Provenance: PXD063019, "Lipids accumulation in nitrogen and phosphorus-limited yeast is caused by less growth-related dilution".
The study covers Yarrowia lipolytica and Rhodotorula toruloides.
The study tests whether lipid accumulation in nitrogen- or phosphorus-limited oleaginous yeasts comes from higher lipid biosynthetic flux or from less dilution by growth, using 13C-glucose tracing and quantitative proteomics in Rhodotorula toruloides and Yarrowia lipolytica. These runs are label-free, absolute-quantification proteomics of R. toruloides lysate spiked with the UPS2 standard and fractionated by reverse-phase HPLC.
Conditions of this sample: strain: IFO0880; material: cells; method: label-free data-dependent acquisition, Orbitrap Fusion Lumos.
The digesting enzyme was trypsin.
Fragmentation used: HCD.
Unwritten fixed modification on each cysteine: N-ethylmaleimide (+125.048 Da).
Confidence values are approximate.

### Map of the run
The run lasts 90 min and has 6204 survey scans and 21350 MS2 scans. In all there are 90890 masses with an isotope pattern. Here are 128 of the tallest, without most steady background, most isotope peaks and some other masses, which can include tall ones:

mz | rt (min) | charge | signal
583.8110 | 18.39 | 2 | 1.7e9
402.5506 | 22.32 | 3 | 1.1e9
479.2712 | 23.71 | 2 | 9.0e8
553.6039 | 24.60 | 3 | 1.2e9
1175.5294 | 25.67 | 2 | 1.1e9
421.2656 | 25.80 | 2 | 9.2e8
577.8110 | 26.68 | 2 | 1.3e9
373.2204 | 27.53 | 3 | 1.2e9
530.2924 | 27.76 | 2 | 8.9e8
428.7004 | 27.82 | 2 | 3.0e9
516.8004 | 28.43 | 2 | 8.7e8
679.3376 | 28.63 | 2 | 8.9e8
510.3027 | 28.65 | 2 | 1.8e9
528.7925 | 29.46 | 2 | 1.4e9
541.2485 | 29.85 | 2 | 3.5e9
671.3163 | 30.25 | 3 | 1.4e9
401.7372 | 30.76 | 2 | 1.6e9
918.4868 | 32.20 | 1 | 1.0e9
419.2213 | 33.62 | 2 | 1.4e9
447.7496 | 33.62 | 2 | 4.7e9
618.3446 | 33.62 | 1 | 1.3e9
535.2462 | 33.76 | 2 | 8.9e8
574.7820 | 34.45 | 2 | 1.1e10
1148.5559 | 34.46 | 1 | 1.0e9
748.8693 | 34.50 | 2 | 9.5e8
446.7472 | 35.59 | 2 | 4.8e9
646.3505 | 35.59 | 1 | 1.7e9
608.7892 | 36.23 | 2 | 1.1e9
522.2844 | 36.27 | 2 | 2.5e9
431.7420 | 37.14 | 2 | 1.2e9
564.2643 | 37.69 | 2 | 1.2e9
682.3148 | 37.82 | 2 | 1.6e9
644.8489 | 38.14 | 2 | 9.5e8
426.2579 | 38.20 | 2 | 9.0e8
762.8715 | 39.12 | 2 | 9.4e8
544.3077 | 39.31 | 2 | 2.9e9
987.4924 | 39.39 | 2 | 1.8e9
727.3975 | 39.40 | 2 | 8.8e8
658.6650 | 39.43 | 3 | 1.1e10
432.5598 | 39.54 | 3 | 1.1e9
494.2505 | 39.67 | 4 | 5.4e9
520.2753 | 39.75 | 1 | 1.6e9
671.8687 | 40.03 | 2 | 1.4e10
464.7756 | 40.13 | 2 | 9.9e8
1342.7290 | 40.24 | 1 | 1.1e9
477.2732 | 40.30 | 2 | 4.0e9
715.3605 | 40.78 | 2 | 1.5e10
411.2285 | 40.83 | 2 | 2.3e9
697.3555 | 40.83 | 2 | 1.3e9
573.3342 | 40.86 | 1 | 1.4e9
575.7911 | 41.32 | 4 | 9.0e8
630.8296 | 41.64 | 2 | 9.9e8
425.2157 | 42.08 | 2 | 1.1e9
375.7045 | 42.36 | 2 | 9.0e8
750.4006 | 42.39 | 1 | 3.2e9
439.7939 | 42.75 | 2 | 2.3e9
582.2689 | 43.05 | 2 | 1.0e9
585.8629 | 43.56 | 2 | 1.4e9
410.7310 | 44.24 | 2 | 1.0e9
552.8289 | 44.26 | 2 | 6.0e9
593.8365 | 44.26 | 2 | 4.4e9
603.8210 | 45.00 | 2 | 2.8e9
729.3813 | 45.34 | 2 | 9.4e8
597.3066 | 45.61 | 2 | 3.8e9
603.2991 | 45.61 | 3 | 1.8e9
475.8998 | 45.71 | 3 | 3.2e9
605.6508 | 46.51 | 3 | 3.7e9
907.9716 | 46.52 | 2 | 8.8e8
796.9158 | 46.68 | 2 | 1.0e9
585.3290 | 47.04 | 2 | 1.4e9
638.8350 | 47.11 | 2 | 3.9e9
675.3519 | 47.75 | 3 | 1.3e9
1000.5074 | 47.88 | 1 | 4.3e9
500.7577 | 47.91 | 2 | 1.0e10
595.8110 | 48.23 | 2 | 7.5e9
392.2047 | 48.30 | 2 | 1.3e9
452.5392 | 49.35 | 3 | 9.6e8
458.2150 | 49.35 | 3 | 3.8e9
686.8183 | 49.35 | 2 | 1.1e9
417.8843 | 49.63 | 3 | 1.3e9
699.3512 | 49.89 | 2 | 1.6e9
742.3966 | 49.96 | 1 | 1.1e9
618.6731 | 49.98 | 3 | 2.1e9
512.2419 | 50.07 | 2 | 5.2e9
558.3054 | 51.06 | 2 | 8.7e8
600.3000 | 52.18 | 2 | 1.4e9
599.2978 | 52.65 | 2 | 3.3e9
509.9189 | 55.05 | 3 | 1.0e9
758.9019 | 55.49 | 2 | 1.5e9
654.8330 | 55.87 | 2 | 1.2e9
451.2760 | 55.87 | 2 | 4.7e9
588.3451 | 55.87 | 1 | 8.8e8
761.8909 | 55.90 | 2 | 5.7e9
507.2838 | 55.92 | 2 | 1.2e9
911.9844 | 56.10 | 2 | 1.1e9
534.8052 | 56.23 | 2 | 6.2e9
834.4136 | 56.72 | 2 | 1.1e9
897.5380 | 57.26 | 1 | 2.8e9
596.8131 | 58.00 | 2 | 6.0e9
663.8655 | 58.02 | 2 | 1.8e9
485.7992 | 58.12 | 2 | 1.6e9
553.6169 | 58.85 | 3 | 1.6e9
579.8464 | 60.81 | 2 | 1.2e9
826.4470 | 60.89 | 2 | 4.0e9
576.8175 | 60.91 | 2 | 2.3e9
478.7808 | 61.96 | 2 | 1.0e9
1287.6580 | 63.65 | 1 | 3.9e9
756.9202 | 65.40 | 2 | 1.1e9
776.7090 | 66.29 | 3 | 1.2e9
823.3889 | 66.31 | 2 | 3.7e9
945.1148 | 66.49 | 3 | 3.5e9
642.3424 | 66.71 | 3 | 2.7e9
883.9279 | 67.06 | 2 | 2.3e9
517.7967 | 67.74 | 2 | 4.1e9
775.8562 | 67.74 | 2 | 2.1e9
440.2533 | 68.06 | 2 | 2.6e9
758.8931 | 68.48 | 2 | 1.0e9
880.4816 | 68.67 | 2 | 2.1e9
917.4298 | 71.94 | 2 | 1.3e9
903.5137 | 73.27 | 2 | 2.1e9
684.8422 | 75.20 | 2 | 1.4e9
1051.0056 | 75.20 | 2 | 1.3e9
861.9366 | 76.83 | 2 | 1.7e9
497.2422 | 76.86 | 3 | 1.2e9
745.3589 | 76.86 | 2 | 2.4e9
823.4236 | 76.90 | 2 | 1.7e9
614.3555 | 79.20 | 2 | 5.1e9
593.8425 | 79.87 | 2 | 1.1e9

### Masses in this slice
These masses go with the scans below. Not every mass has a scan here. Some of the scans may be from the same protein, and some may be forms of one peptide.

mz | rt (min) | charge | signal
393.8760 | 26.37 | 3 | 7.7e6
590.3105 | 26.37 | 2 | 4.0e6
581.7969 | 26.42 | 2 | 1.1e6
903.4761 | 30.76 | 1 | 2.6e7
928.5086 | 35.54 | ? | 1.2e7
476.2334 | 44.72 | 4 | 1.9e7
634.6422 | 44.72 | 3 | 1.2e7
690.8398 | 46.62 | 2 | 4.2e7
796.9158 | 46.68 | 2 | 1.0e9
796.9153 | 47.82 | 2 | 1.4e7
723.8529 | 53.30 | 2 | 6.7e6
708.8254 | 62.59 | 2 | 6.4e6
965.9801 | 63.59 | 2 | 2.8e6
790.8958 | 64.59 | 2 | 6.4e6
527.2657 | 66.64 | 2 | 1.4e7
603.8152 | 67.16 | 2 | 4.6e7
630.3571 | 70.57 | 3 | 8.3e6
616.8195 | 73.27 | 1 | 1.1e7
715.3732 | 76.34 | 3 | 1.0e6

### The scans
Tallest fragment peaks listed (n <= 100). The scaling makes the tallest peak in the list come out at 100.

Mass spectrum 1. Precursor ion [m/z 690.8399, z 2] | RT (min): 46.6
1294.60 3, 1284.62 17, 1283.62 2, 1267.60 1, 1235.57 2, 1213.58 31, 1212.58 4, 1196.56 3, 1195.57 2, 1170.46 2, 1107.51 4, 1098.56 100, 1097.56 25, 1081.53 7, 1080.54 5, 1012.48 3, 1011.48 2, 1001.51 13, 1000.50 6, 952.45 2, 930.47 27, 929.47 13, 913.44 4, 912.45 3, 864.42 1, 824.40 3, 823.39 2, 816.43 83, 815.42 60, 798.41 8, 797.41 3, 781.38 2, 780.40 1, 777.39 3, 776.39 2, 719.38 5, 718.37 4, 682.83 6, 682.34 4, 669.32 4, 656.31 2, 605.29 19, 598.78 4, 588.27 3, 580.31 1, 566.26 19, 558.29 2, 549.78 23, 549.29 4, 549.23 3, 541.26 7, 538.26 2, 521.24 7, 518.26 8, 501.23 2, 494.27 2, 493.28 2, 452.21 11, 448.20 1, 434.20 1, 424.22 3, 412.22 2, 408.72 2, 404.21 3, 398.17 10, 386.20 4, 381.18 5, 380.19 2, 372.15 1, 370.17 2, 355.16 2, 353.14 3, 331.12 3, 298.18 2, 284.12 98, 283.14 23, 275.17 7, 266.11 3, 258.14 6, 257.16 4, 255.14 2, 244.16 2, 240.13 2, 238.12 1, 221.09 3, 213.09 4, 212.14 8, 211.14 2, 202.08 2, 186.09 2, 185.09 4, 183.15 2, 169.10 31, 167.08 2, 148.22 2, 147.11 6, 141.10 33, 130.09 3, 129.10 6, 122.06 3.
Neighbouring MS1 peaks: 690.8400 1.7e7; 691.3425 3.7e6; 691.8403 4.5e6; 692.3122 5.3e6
Explained peaks: b3 (284.12), y7 (815.42), a2 (141.10), b2 (169.10), y10 (1097.56), int. PAN (283.14), y5 (605.29), b6 (566.26), y8 (929.47), b5 (452.21), int. DPAN (398.17), y4 (518.26), int. PLSNE (541.26), y2 (275.17), y2-NH3 (258.14), y1 (147.11), y9 (1000.50), y1-H2O (129.10), y10-NH3 (1080.54), b4 (381.18), y2-H2O (257.16), y11 (1212.58), y6 (718.37), int. DP (213.09), y3-H2O (386.20), int. PLSNEQ (669.32), y10^2 (549.29), int. DP-CO (185.09), y8-NH3 M+1 (913.44), b6-NH3 (549.23), b3-H2O (266.11), y8-NH3 (912.45), a5 (424.22), y7-H2O (797.41), y1-NH3 (130.09), y3 (404.21), int. SNE (331.12), int. PANPL (493.28), int. NPLS (412.22), b8 (776.39), int. PL-CO (183.15), y4-NH3 (501.23), y12 (1283.62), a6 (538.26), int. SN (202.08), int. PANP (380.19), int. PL (211.14), int. ADPA (355.16), int. PLS (298.18), int. AN (186.09), int. PANPLS (580.31), int. NEQ (372.15), b5-H2O (434.20)
Hits:
- PADPANPLSNEQK (confident)
Protein: Acetyl-CoA carboxylase (FGENESH: predicted gene_1.238, A0A0K3C6V6)

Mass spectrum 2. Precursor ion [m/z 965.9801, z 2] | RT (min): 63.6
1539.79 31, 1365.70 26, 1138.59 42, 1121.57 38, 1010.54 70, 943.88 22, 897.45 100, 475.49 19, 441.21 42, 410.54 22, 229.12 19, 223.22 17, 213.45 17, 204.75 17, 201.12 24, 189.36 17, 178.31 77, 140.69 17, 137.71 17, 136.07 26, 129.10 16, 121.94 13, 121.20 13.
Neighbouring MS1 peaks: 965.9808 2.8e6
Explained peaks: y8 (897.45), y9 (1010.54), y10 (1138.59), y3 (441.21), y10-NH3 (1121.57), y14 (1539.79), imm. Y (136.07), y12 (1365.70), a2 (201.12), b2 (229.12), y1-H2O (129.10)
Hits:
- EVYSSNLQLGGTQIMYK (fairly confident)
Protein: Acetyl-CoA carboxylase (FGENESH: predicted gene_1.238, A0A0K3C6V6)

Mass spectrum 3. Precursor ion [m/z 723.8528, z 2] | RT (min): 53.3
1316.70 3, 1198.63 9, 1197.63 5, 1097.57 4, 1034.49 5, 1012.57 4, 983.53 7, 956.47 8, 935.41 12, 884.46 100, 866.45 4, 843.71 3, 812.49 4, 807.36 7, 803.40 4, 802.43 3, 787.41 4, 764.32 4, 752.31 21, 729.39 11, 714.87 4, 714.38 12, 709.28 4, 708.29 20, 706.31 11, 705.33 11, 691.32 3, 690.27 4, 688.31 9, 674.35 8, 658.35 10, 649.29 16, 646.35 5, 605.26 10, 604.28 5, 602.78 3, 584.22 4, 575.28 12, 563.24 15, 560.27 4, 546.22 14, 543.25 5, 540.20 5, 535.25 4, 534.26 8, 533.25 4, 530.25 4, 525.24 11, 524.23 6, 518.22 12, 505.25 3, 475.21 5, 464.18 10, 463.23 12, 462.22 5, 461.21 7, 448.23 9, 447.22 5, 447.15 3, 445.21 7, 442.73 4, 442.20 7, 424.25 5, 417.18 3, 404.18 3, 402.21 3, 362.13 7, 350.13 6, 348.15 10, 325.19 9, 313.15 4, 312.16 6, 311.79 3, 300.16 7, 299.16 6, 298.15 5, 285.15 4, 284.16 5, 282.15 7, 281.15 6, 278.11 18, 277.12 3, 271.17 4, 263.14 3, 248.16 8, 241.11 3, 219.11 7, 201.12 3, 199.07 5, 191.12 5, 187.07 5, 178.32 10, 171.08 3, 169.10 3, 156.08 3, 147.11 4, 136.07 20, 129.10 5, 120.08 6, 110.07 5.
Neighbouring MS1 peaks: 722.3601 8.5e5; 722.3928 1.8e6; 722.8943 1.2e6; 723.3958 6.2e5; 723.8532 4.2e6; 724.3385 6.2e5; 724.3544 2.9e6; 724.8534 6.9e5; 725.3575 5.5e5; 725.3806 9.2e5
Explained peaks: y8 (884.46), imm. Y (136.07), b5 (563.24), b5-NH3 (546.22), int. PVQVYA (658.35), b4 (464.18), int. PVQ (325.19), y4 (461.21), y9 (983.53), b3 (350.13), b2 (187.07), int. VPVQ (424.25), imm. H (110.07), y3 (298.15), y8^2 (442.73), y10 (1097.57), a5 (535.25), y5 (560.27), y7 (787.41), y1 (156.08), b4-NH3 (447.15)
Hits:
- GEYNVPVQVYAAH (confident)
Protein: Protein similar to CwfJ C-terminus 1-domain containing protein (AAT19DRAFT_15416, A0A2T0A774)

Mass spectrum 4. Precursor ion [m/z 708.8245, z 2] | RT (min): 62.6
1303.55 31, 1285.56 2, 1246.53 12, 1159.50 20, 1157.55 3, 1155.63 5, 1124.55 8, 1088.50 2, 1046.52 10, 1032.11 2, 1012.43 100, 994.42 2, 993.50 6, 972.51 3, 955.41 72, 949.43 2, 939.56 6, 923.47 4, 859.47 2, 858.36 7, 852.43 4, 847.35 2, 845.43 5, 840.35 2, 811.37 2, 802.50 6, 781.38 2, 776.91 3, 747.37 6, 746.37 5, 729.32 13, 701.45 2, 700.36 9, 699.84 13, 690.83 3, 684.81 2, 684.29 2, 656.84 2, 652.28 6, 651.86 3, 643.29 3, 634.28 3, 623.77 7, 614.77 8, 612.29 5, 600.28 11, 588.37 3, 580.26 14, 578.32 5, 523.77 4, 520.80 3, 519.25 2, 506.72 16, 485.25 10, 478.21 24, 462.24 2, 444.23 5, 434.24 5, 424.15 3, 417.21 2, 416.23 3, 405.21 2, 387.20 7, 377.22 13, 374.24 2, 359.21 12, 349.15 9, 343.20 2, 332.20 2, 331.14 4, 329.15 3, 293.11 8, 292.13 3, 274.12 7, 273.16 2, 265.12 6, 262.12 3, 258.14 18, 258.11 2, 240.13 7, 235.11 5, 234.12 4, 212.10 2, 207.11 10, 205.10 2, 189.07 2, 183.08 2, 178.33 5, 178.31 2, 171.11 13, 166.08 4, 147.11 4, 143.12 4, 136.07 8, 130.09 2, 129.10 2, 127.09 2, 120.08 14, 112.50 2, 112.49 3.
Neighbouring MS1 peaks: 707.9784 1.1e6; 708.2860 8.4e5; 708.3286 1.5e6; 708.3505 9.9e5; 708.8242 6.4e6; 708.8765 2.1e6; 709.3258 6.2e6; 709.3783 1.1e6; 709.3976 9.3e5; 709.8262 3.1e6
Explained peaks: y8 (1012.43), y7 (955.41), y11 (1303.55), y7^2 (478.21), y9 (1159.50), b3 (258.14), y8^2 (506.72), imm. F (120.08), y9^2 (580.26), b2 (171.11), y5 (729.32), a4 (377.22), y10 (1246.53), y4 (600.28), int. SF-CO (207.11), y3 (485.25), int. GSFG (349.15), y10-H2O^2 (614.77), imm. Y (136.07), b3-H2O (240.13), y10^2 (623.77), int. GSF-H2O (274.12), y6 (858.36), b4-H2O (387.20), y11^2 (652.28), a5 (434.24), b5-H2O (444.23), int. SF (235.11), y1 (166.08), a2 (143.12), y11-H2O^2 (643.29), y2 (329.15), int. GSF (292.13), b10 (1088.50), y11-H2O (1285.56), b5 (462.24), y6-H2O (840.35), b4 (405.21), int. FG (205.10), y8-H2O (994.42)
Hits:
- IGSFGPEEDRYF (confident)
Protein: Acetyl-CoA carboxylase (FGENESH: predicted gene_1.238, A0A0K3C6V6)

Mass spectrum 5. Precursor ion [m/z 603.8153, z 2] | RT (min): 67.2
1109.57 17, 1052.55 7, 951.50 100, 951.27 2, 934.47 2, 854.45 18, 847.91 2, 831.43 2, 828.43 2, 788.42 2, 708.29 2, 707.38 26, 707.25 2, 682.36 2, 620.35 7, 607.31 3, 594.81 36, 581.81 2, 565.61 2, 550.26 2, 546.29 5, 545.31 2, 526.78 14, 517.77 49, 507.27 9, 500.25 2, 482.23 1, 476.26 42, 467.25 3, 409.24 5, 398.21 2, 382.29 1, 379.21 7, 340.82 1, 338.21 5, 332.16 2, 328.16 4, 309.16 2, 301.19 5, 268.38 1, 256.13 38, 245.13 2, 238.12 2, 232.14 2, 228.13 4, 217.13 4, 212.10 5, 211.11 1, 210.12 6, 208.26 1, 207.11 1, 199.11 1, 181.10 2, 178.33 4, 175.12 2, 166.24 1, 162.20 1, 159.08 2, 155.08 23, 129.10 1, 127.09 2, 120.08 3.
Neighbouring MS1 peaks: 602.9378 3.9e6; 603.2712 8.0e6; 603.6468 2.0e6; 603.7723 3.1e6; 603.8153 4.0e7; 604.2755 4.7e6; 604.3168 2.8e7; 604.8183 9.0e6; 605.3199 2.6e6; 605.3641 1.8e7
Explained peaks: y8 (951.50), y9-H2O^2 (517.77), y8^2 (476.26), b3 (256.13), parent-H2O^2 (594.81), y6 (707.38), b2 (155.08), y7 (854.45), y10 (1109.57), y9^2 (526.78), y4 (507.27), y9 (1052.55), y3 (379.21), y5 (620.35), y10-H2O^2 (546.29), int. PF-CO (217.13), a3 (228.13), imm. F (120.08), y8-H2O^2 (467.25), y2 (232.14), int. TP-H2O (181.10), y8-NH3 (934.47), int. PF (245.13), b3-H2O (238.12), b5 (500.25), a2 (127.09), y1 (175.12), b8 (828.43), int. PFS (332.16), int. GT (159.08), b5-H2O (482.23), int. TP (199.11)
Hits:
- PGTPFSLQFGR (confident)
Protein: Protein similar to CwfJ C-terminus 1-domain containing protein (AAT19DRAFT_15416, A0A2T0A774)

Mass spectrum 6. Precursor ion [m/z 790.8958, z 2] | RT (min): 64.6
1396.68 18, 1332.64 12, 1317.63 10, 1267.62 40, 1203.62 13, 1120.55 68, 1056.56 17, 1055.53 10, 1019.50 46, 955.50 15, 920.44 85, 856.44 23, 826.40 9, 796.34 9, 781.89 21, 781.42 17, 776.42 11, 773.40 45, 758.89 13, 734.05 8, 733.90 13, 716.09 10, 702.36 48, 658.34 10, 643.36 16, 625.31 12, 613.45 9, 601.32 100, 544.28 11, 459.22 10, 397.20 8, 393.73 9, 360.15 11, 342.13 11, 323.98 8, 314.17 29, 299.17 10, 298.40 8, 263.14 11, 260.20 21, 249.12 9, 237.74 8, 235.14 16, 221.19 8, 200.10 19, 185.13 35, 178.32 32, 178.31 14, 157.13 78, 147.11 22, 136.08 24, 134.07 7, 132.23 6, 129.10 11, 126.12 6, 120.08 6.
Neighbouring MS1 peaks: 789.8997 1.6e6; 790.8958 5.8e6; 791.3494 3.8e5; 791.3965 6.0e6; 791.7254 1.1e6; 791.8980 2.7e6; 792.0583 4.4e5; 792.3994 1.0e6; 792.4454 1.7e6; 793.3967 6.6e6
Explained peaks: y5 (601.32), y8 (920.44), a2 (157.13), y10 (1120.55), y6 (702.36), y9 (1019.50), y7 (773.40), y11 (1267.62), b2 (185.13), b3 (314.17), y8-CH4SO (856.44), y1 (147.11), y2 (260.20), parent-H2O^2 (781.89), y11-CH4SO (1203.62), parent-CH4SO^2 (758.89), y11-H2O^2 (625.31), y1-H2O (129.10), b5-H2O (544.28), int. FT (249.12), imm. F (120.08)
Hits:
- AIEFTVM(ox)ATPEDLK (confident)
Protein: Acetyl-CoA carboxylase (FGENESH: predicted gene_1.238, A0A0K3C6V6)

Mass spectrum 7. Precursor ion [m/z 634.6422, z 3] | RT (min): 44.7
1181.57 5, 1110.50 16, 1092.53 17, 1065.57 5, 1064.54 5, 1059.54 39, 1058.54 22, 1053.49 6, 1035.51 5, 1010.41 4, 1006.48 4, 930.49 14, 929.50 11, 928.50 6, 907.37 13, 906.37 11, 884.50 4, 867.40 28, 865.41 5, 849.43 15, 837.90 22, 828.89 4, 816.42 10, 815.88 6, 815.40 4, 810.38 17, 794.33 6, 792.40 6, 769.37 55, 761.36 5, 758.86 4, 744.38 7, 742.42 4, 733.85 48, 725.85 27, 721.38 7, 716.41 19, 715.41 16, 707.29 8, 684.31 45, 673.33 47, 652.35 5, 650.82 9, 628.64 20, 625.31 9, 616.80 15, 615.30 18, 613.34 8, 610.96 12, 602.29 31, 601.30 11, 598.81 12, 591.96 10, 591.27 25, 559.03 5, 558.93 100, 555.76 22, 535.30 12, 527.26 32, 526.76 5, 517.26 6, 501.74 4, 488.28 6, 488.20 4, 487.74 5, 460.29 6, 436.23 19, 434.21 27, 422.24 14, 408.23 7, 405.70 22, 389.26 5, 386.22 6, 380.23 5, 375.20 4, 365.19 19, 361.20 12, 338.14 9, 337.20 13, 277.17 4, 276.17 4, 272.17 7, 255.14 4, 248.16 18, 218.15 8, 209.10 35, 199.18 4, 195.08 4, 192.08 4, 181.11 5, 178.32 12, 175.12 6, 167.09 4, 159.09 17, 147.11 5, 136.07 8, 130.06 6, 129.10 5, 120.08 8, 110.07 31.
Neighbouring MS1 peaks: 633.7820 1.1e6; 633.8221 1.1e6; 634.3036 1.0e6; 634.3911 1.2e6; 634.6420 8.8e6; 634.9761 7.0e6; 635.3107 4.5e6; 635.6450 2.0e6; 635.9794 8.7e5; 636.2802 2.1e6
Explained peaks: y15^3 (558.93), y14^2 (769.37), y13^2 (733.85), y6 (673.33), y12^2 (684.31), int. HA (209.10), imm. H (110.07), y5 (602.29), y8 (867.40), y8^2 (434.21), y11^2 (591.27), y10^2 (555.76), y7^2 (405.70), y15^2 (837.90), parent-H2O^3 (628.64), b4 (365.19), b5 (436.23), b12^2 (615.30), imm. W (159.09), b11 (1092.53), y7 (810.38), y10 (1110.50), b9 (849.43), a4 (337.20), y17^3 (610.96), b7^2 (361.20), b6 (535.30), y16^3 (591.96), b13^2 (650.82), y2 (272.17), a5 (408.23), b7 (721.38), y1 (175.12), y9 (1053.49), b16^2 (815.88), b8 (792.40), y3 (386.22), int. HA-CO (181.11), b10 (1035.51), a11 (1064.54), b15^2 (758.86), y15-H2O^2 (828.89), y2-NH3 (255.14)
Hits:
- AGVHAVWAGWGHASENPR (confident)
Protein: Acetyl-CoA carboxylase (FGENESH: predicted gene_1.238, A0A0K3C6V6)

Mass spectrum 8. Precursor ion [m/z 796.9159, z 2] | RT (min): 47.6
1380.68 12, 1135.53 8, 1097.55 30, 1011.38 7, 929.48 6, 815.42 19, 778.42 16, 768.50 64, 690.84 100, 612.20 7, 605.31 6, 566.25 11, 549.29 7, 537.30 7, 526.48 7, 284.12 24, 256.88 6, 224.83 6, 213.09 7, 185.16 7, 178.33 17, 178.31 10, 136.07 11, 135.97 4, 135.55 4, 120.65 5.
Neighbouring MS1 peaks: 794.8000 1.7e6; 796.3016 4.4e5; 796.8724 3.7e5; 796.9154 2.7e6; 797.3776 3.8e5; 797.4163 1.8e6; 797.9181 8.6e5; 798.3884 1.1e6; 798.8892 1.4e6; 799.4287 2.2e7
Relative to scan 1, the neutral mass is about 212.15 Da heavier. Recurring here: scan 1's y7, y8, y10 and y10^2. Shifted by that mass: that scan's b6 to 778.42 (b8 here).
Explained peaks: y13^2 (690.84), y10 (1097.55), int. PAD (284.12), y7 (815.42), b8 (778.42), y13 (1380.68), a2 (185.16), int. DP (213.09), y10^2 (549.29), y8 (929.48)
Hits:
- IVPADPANPLSNEQK (fairly confident)
Protein: Acetyl-CoA carboxylase (FGENESH: predicted gene_1.238, A0A0K3C6V6)

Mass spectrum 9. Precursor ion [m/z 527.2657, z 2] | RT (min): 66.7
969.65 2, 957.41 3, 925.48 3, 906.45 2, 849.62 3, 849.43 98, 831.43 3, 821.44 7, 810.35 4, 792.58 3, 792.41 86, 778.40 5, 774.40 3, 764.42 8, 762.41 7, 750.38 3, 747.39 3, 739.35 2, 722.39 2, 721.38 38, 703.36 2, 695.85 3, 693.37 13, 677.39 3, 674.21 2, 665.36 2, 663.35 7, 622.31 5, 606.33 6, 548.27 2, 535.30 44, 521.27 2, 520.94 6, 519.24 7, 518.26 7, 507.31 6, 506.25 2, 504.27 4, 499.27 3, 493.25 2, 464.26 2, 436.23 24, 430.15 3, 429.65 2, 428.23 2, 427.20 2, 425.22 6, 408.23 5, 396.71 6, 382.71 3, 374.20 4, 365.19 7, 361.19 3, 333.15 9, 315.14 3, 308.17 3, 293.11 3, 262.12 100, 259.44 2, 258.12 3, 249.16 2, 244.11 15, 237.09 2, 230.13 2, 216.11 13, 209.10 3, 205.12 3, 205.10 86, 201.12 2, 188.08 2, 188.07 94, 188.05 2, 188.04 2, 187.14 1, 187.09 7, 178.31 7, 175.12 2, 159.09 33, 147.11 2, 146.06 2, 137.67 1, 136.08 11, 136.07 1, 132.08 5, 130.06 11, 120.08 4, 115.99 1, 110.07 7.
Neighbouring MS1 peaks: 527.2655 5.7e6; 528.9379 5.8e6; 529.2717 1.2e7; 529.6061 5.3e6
Relative to scan 7, the neutral mass is about 848.39 Da lighter. Recurring here: that scan's b4, b5, b6, b7, b7^2, b8 and b9. Moved by the same mass: scan 7's y10 to 262.12 (y2 here).
Explained peaks: y2 (262.12), b9 (849.43), b8 (792.41), y1 (205.10), b6 (535.30), b7 (721.38), imm. W (159.09), b5 (436.23), y2-H2O (244.11), y3 (333.15), a8 (764.42), a9 (821.44), b4 (365.19), y1-H2O (187.09), y4 (519.24), parent-H2O^2 (518.26), imm. H (110.07), a6 (507.31), b8^2 (396.71), b9^2 (425.22), a5 (408.23), b8-H2O (774.40), int. WA (258.12), y3-H2O (315.14), int. VHA (308.17), b7^2 (361.19), b9-H2O (831.43), int. HA (209.10), b7-H2O (703.36), int. WA-CO (230.13), int. AVWA (428.23)
Hits:
- AGVHAVWAGW (confident)
Protein: Acetyl-CoA carboxylase (FGENESH: predicted gene_1.238, A0A0K3C6V6)

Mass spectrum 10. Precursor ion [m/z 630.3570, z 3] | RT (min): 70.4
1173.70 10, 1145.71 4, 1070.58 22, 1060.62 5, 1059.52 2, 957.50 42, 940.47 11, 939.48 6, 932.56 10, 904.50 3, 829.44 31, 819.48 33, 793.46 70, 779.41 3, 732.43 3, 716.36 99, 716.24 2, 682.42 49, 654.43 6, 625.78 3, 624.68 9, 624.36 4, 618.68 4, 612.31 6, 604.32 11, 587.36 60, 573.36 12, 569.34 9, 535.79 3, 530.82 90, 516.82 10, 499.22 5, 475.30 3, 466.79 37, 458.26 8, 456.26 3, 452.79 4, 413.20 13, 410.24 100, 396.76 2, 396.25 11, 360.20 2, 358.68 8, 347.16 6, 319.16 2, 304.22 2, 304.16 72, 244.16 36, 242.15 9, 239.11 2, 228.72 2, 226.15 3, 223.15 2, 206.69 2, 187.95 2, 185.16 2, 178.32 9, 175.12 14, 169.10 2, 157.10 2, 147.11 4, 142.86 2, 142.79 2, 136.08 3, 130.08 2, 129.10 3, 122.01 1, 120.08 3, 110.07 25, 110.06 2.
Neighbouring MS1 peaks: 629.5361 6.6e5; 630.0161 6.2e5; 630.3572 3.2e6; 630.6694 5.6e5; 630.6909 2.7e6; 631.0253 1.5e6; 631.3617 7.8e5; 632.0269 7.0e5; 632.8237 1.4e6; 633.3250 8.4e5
Explained peaks: b7^2 (410.24), y6 (716.36), b9^2 (530.82), y2 (304.16), b14^2 (793.46), b10^2 (587.36), b6 (682.42), y8 (957.50), b8^2 (466.79), b7 (819.48), y7 (829.44), imm. H (110.07), y9 (1070.58), y1 (175.12), int. PSLD (413.20), y10^2 (604.32), y8-NH3 (940.47), b8 (932.56), b10 (1173.70), int. IQ (242.15), b5 (569.34), parent-NH3^3 (624.68), y6^2 (358.68), y8-H2O (939.48), b9 (1060.62), a10 (1145.71), parent-H2O^3 (624.36), y9^2 (535.79)
Hits:
- AREVLIHIQLPSLDER (confident)
Protein: Acetyl-CoA carboxylase (FGENESH: predicted gene_1.238, A0A0K3C6V6)

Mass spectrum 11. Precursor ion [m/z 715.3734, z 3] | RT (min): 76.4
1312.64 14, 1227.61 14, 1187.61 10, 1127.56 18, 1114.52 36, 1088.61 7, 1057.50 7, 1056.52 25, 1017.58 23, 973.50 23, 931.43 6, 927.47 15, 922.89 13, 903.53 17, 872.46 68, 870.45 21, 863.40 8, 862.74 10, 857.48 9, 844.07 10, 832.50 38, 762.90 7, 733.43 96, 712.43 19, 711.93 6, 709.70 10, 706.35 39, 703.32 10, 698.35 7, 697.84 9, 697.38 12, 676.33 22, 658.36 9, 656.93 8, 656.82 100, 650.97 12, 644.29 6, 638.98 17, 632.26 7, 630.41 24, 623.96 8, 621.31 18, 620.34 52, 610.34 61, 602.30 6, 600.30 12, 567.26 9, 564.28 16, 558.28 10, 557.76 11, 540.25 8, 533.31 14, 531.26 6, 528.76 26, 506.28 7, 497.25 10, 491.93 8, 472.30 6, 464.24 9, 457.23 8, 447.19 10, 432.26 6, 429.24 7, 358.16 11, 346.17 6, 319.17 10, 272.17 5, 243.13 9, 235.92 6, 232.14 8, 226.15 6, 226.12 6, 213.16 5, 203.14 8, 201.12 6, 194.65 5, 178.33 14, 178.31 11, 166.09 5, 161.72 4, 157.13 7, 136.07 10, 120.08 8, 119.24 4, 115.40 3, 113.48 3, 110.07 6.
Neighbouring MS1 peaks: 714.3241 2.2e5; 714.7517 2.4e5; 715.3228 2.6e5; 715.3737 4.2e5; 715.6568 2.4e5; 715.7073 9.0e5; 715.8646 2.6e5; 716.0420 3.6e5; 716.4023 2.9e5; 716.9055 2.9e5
Explained peaks: b12^2 (656.82), y7 (733.43), b5 (610.34), y6 (620.34), b13^2 (706.35), y8 (832.50), b9^2 (528.76), b9 (1056.52), y10 (1017.58), b7 (870.45), b11^2 (621.31), b10 (1127.56), y9 (903.53), b10^2 (564.28), b8 (927.47), b12 (1312.64), y5 (533.31), int. PYGE (447.19), parent-NH3^3 (709.70), b4 (497.25), imm. Y (136.07), y3 (319.17), b8^2 (464.24), int. EL (243.13), b13-NH3^2 (697.84), y2 (232.14), b14^2 (762.90), y11 (1088.61), y4 (432.26)
Hits:
- RNPELPYGEANAVLSTLSGR (confident)
Protein: Acetyl-CoA carboxylase (FGENESH: predicted gene_1.238, A0A0K3C6V6)

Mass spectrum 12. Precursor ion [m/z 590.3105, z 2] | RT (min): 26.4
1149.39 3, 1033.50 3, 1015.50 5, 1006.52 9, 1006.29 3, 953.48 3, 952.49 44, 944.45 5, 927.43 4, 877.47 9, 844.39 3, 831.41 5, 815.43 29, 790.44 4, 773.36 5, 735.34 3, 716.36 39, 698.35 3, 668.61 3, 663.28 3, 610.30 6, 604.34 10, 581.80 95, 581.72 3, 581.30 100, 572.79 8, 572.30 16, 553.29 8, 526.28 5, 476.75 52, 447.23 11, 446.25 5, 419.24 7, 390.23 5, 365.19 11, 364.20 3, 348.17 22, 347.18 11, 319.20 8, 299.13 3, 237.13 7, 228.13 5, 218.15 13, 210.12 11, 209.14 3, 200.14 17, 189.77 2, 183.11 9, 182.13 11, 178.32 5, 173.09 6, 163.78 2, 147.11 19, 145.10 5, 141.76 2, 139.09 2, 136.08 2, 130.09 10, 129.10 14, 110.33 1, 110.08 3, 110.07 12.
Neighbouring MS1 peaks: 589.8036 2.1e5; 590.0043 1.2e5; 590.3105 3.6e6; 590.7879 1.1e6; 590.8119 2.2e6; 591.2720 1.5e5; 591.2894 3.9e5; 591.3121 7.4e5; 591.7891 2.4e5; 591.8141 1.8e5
Explained peaks: parent-H2O^2 (581.30), parent-NH3^2 (581.80), y8^2 (476.75), y8 (952.49), y6 (716.36), y7 (815.43), b3-NH3 (348.17), y1 (147.11), a2 (200.14), y1-H2O (129.10), y2 (218.15), imm. H (110.07), b2-H2O (210.12), b4-NH3 (447.23), b3-H2O (347.18), b3 (365.19), y1-NH3 (130.09), y5 (553.29), y3 (319.20), int. VH (237.13), int. AT (173.09), b5-NH3 (610.30), b4-H2O (446.25), b6-NH3 (773.36), y9^2 (526.28), int. AT-CO (145.10), b2 (228.13), y4 (390.23), b8-H2O (944.45), b9-H2O (1015.50), int. VH-CO (209.14), b9 (1033.50), b7-NH3 (844.39), y6-H2O (698.35), imm. Y (136.08)
Hits:
- QVHVYYATAK (confident)
Protein: Acetyl-CoA carboxylase (FGENESH: predicted gene_1.238, A0A0K3C6V6)

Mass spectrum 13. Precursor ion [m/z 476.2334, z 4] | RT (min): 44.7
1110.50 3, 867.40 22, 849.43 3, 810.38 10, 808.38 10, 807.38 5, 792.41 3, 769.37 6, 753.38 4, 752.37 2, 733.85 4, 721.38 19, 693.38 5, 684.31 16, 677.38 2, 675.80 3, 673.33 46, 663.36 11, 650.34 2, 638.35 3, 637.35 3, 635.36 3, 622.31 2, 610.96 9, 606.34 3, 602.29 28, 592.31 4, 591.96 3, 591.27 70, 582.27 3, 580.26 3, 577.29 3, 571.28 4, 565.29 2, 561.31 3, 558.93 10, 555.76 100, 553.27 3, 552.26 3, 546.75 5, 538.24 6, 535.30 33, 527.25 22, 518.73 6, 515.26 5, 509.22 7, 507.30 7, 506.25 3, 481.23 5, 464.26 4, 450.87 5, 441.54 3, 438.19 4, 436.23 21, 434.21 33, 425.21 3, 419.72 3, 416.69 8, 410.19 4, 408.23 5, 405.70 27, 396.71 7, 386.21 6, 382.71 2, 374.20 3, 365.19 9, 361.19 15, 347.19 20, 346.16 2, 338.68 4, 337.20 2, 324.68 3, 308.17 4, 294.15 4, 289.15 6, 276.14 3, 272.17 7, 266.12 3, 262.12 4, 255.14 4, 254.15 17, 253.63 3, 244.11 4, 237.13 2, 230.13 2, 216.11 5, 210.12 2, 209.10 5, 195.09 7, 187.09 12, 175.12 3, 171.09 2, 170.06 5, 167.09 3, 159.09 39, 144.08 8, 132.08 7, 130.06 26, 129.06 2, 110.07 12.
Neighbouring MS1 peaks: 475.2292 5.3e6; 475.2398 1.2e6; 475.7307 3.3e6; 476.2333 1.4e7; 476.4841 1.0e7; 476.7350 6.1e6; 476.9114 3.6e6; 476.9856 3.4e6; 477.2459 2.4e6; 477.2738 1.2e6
The same neutral mass as scan 7, at another charge and at about the same time. The peaks in common include scan 7's y10^2, y11^2, y12^2, y13^2, y14^2, y15^3, y16^3 and y17^3.
Explained peaks: y10^2 (555.76), y11^2 (591.27), y6 (673.33), imm. W (159.09), y8^2 (434.21), b6 (535.30), y5 (602.29), y7^2 (405.70), y9^2 (527.25), y8 (867.40), b5 (436.23), b7 (721.38), y12^2 (684.31), b7^2 (361.19), imm. H (110.07), y7 (810.38), y15^3 (558.93), y17^3 (610.96), b4 (365.19), b8^2 (396.71), y2 (272.17), a6 (507.30), int. GH (195.09), y3 (386.21), y14^2 (769.37), y9-NH3^2 (518.73), y10-H2O^2 (546.75), int. HA (209.10), int. GW-CO (216.11), a7 (693.38), a5 (408.23), y4 (515.26), int. GW (244.11), y2-NH3 (255.14), int. GWGH (438.19), y13^2 (733.85), int. VHA (308.17), int. GVH (294.15), y1 (175.12), y11-H2O^2 (582.27), y12-NH3^2 (675.80), y10 (1110.50), y16^3 (591.96), int. GH-CO (167.09), b8 (792.41), int. GHA (266.12), b9 (849.43), a4 (337.20), int. VH (237.13), b2 (129.06), b3-H2O (210.12)
Hits:
- AGVHAVWAGWGHASENPR (confident)
Protein: Acetyl-CoA carboxylase (FGENESH: predicted gene_1.238, A0A0K3C6V6)

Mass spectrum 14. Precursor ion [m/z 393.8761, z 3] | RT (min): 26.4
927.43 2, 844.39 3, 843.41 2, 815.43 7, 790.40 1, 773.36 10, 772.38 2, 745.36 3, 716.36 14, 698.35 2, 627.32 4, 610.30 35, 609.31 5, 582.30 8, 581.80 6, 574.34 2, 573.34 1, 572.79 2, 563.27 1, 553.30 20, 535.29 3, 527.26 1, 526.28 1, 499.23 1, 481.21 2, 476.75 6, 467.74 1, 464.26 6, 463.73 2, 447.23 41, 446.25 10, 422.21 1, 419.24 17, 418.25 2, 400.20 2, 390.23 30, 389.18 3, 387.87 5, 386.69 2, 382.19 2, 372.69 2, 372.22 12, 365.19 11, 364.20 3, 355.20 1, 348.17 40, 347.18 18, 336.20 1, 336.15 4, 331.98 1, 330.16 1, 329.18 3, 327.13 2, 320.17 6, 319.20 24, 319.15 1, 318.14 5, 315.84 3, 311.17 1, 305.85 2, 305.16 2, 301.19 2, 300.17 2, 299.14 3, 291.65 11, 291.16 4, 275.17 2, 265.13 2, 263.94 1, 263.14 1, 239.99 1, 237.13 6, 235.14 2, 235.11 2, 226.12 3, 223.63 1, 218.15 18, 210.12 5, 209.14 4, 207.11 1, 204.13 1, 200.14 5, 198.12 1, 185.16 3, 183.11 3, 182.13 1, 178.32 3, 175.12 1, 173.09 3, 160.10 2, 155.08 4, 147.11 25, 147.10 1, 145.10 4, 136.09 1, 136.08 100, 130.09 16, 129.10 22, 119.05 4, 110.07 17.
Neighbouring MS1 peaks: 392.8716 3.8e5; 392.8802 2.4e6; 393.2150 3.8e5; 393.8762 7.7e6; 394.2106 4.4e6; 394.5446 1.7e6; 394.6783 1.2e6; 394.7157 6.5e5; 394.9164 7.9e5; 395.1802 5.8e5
The same neutral mass as scan 12, in a different charge state and at about the same time. Recurring here: scan 12's y2, y3, y4, y5, y6, y7, y8^2 and y9^2.
Explained peaks: imm. Y (136.08), b4-NH3 (447.23), b3-NH3 (348.17), b5-NH3 (610.30), y4 (390.23), y1 (147.11), y3 (319.20), y1-H2O (129.10), y5 (553.30), y2 (218.15), b3-H2O (347.18), imm. H (110.07), y1-NH3 (130.09), y6 (716.36), y4-H2O (372.22), b3 (365.19), b4-H2O (446.25), b6-NH3 (773.36), y7 (815.43), y8^2 (476.75), int. VH (237.13), b4 (464.26), parent-H2O^3 (387.87), a2 (200.14), b5-H2O (609.31), b2-H2O (210.12), int. YAT-H2O (318.14), int. VH-CO (209.14), int. AT-CO (145.10), b5 (627.32), int. AT-H2O (155.08), int. YAT (336.15), int. AT (173.09), b7-NH3 (844.39), int. YY-CO (299.14), y5-H2O (535.29), int. YY (327.13), int. YA (235.11), b5-H2O^2 (305.16), b6-H2O^2 (386.69), y6-H2O (698.35), int. VY-CO (235.14), y3-H2O (301.19), b7-H2O (843.41), int. HVY (400.20), b6-H2O (772.38), b4-H2O^2 (223.63), b7-H2O^2 (422.21), int. VY (263.14), y8-H2O^2 (467.74), y9^2 (526.28), int. YA-CO (207.11)
Hits:
- QVHVYYATAK (confident)
Protein: Acetyl-CoA carboxylase (FGENESH: predicted gene_1.238, A0A0K3C6V6)

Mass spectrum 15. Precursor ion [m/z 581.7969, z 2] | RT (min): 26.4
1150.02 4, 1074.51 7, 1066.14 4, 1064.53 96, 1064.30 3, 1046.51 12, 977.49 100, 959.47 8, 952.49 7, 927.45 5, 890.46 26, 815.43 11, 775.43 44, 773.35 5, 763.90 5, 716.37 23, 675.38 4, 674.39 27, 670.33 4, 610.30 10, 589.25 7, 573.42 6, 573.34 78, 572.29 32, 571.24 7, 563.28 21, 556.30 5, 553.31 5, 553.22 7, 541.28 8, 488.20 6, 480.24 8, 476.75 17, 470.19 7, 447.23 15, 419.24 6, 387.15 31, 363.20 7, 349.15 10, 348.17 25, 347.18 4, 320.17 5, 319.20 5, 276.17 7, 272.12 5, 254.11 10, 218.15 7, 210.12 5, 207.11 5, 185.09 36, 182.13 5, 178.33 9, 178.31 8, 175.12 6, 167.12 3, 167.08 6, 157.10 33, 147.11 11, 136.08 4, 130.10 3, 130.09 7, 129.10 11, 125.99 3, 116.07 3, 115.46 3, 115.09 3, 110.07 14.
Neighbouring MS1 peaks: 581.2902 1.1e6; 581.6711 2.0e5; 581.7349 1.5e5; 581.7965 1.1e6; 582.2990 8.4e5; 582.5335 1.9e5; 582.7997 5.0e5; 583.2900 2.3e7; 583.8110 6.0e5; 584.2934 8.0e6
Relative to scan 12, this peptide measures about 17.03 Da lighter. Recurring here: that scan's y1, y2, y3, y5, y6, y7, y8 and y8^2. Shifted by that mass: scan 12's b3 to 348.17.
Explained peaks: b3 (348.17), y6 (716.37), y8^2 (476.75), b4 (447.23), imm. H (110.07), y7 (815.43), y1-H2O (129.10), y1 (147.11), b5 (610.30), y8 (952.49), y1-NH3 (130.09), y2 (218.15), a4 (419.24), a3 (320.17), y3 (319.20), b6 (773.35), b8-H2O (927.45), y5 (553.31), imm. Y (136.08)
Hits:
- (pyro)-QVHVYYATAK (confident)
Protein: Acetyl-CoA carboxylase (FGENESH: predicted gene_1.238, A0A0K3C6V6)
Probable co-eluting peptide: PSSDTTPLSTR (2+), giving y1 (175.12), b2 (185.09), b3 (272.12), y2 (276.17), y3 (363.20), b4 (387.15), b5 (488.20), y5 (573.34), b6 (589.25), y6 (674.39), y7 (775.43), y8 (890.46), y9 (977.49), y10 (1064.53)

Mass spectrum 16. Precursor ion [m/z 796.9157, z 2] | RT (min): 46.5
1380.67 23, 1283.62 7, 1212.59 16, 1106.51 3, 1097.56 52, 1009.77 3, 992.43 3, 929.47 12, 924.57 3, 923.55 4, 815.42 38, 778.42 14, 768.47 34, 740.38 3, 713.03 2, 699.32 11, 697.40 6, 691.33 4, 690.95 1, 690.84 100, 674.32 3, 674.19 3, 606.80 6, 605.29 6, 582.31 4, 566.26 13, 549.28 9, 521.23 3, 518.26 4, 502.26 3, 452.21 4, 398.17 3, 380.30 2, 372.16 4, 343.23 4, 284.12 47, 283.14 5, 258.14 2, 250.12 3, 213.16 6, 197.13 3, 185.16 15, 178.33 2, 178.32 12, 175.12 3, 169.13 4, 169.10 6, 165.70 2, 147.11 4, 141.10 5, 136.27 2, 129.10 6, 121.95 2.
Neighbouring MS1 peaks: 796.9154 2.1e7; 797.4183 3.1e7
Same precursor as scan 8. Recurring here: scan 8's b8, y7, y8, y10, y10^2, y13 and y13^2.
Explained peaks: y13^2 (690.84), y10 (1097.56), int. PAD (284.12), y7 (815.42), y13 (1380.67), y11 (1212.59), a2 (185.16), b8 (778.42), int. PADPAN (566.26), y8 (929.47), y10^2 (549.28), y12 (1283.62), int. PA (169.10), y11^2 (606.80), y5 (605.29), y1-H2O (129.10), b2 (213.16), int. PA-CO (141.10), int. PAN (283.14), int. PADPA (452.21), y1 (147.11), int. VP-CO (169.13), y4 (518.26), y14^2 (740.38), int. VP (197.13), int. DPAN (398.17), y2-NH3 (258.14)
Hits:
- IVPADPANPLSNEQK (confident)
Protein: Acetyl-CoA carboxylase (FGENESH: predicted gene_1.238, A0A0K3C6V6)

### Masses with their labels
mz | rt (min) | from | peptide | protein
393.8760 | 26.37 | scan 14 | QVHVYYATAK | Acetyl-CoA carboxylase (A0A0K3C6V6)
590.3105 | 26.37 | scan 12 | QVHVYYATAK | Acetyl-CoA carboxylase (A0A0K3C6V6)
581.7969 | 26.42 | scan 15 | (pyro)-QVHVYYATAK | Acetyl-CoA carboxylase (A0A0K3C6V6)
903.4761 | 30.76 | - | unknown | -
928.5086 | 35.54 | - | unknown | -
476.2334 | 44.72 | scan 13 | AGVHAVWAGWGHASENPR | Acetyl-CoA carboxylase (A0A0K3C6V6)
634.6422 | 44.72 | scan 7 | AGVHAVWAGWGHASENPR | Acetyl-CoA carboxylase (A0A0K3C6V6)
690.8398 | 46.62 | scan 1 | PADPANPLSNEQK | Acetyl-CoA carboxylase (A0A0K3C6V6)
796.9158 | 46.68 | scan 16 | IVPADPANPLSNEQK | Acetyl-CoA carboxylase (A0A0K3C6V6)
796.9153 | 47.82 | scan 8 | IVPADPANPLSNEQK | Acetyl-CoA carboxylase (A0A0K3C6V6)
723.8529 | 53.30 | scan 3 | GEYNVPVQVYAAH | Protein similar to CwfJ C-terminus 1-domain containing protein (A0A2T0A774)
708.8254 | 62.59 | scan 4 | IGSFGPEEDRYF | Acetyl-CoA carboxylase (A0A0K3C6V6)
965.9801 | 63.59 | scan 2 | EVYSSNLQLGGTQIMYK | Acetyl-CoA carboxylase (A0A0K3C6V6)
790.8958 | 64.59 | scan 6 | AIEFTVM(ox)ATPEDLK | Acetyl-CoA carboxylase (A0A0K3C6V6)
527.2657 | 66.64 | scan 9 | AGVHAVWAGW | Acetyl-CoA carboxylase (A0A0K3C6V6)
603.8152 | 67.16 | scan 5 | PGTPFSLQFGR | Protein similar to CwfJ C-terminus 1-domain containing protein (A0A2T0A774)
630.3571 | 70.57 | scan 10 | AREVLIHIQLPSLDER | Acetyl-CoA carboxylase (A0A0K3C6V6)
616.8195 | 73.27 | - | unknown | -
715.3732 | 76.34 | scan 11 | RNPELPYGEANAVLSTLSGR | Acetyl-CoA carboxylase (A0A0K3C6V6)

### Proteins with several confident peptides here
- Scans 1, 2, 4, 6, 7, 8, 9, 10, 11, 12, 13, 14, 15 and 16: 10 peptides of Acetyl-CoA carboxylase (FGENESH: predicted gene_1.238, A0A0K3C6V6). These scans cover residues 92-105, 142-159, 834-853, 1021-1036, 1321-1330, 1594-1605, 1769-1785 and 1904-1918 of its 2233 residues.
- Scans 3 and 5: 2 peptides of Protein similar to CwfJ C-terminus 1-domain containing protein (AAT19DRAFT_15416, A0A2T0A774). These scans cover residues 58-70 and 571-581 of its 625 residues.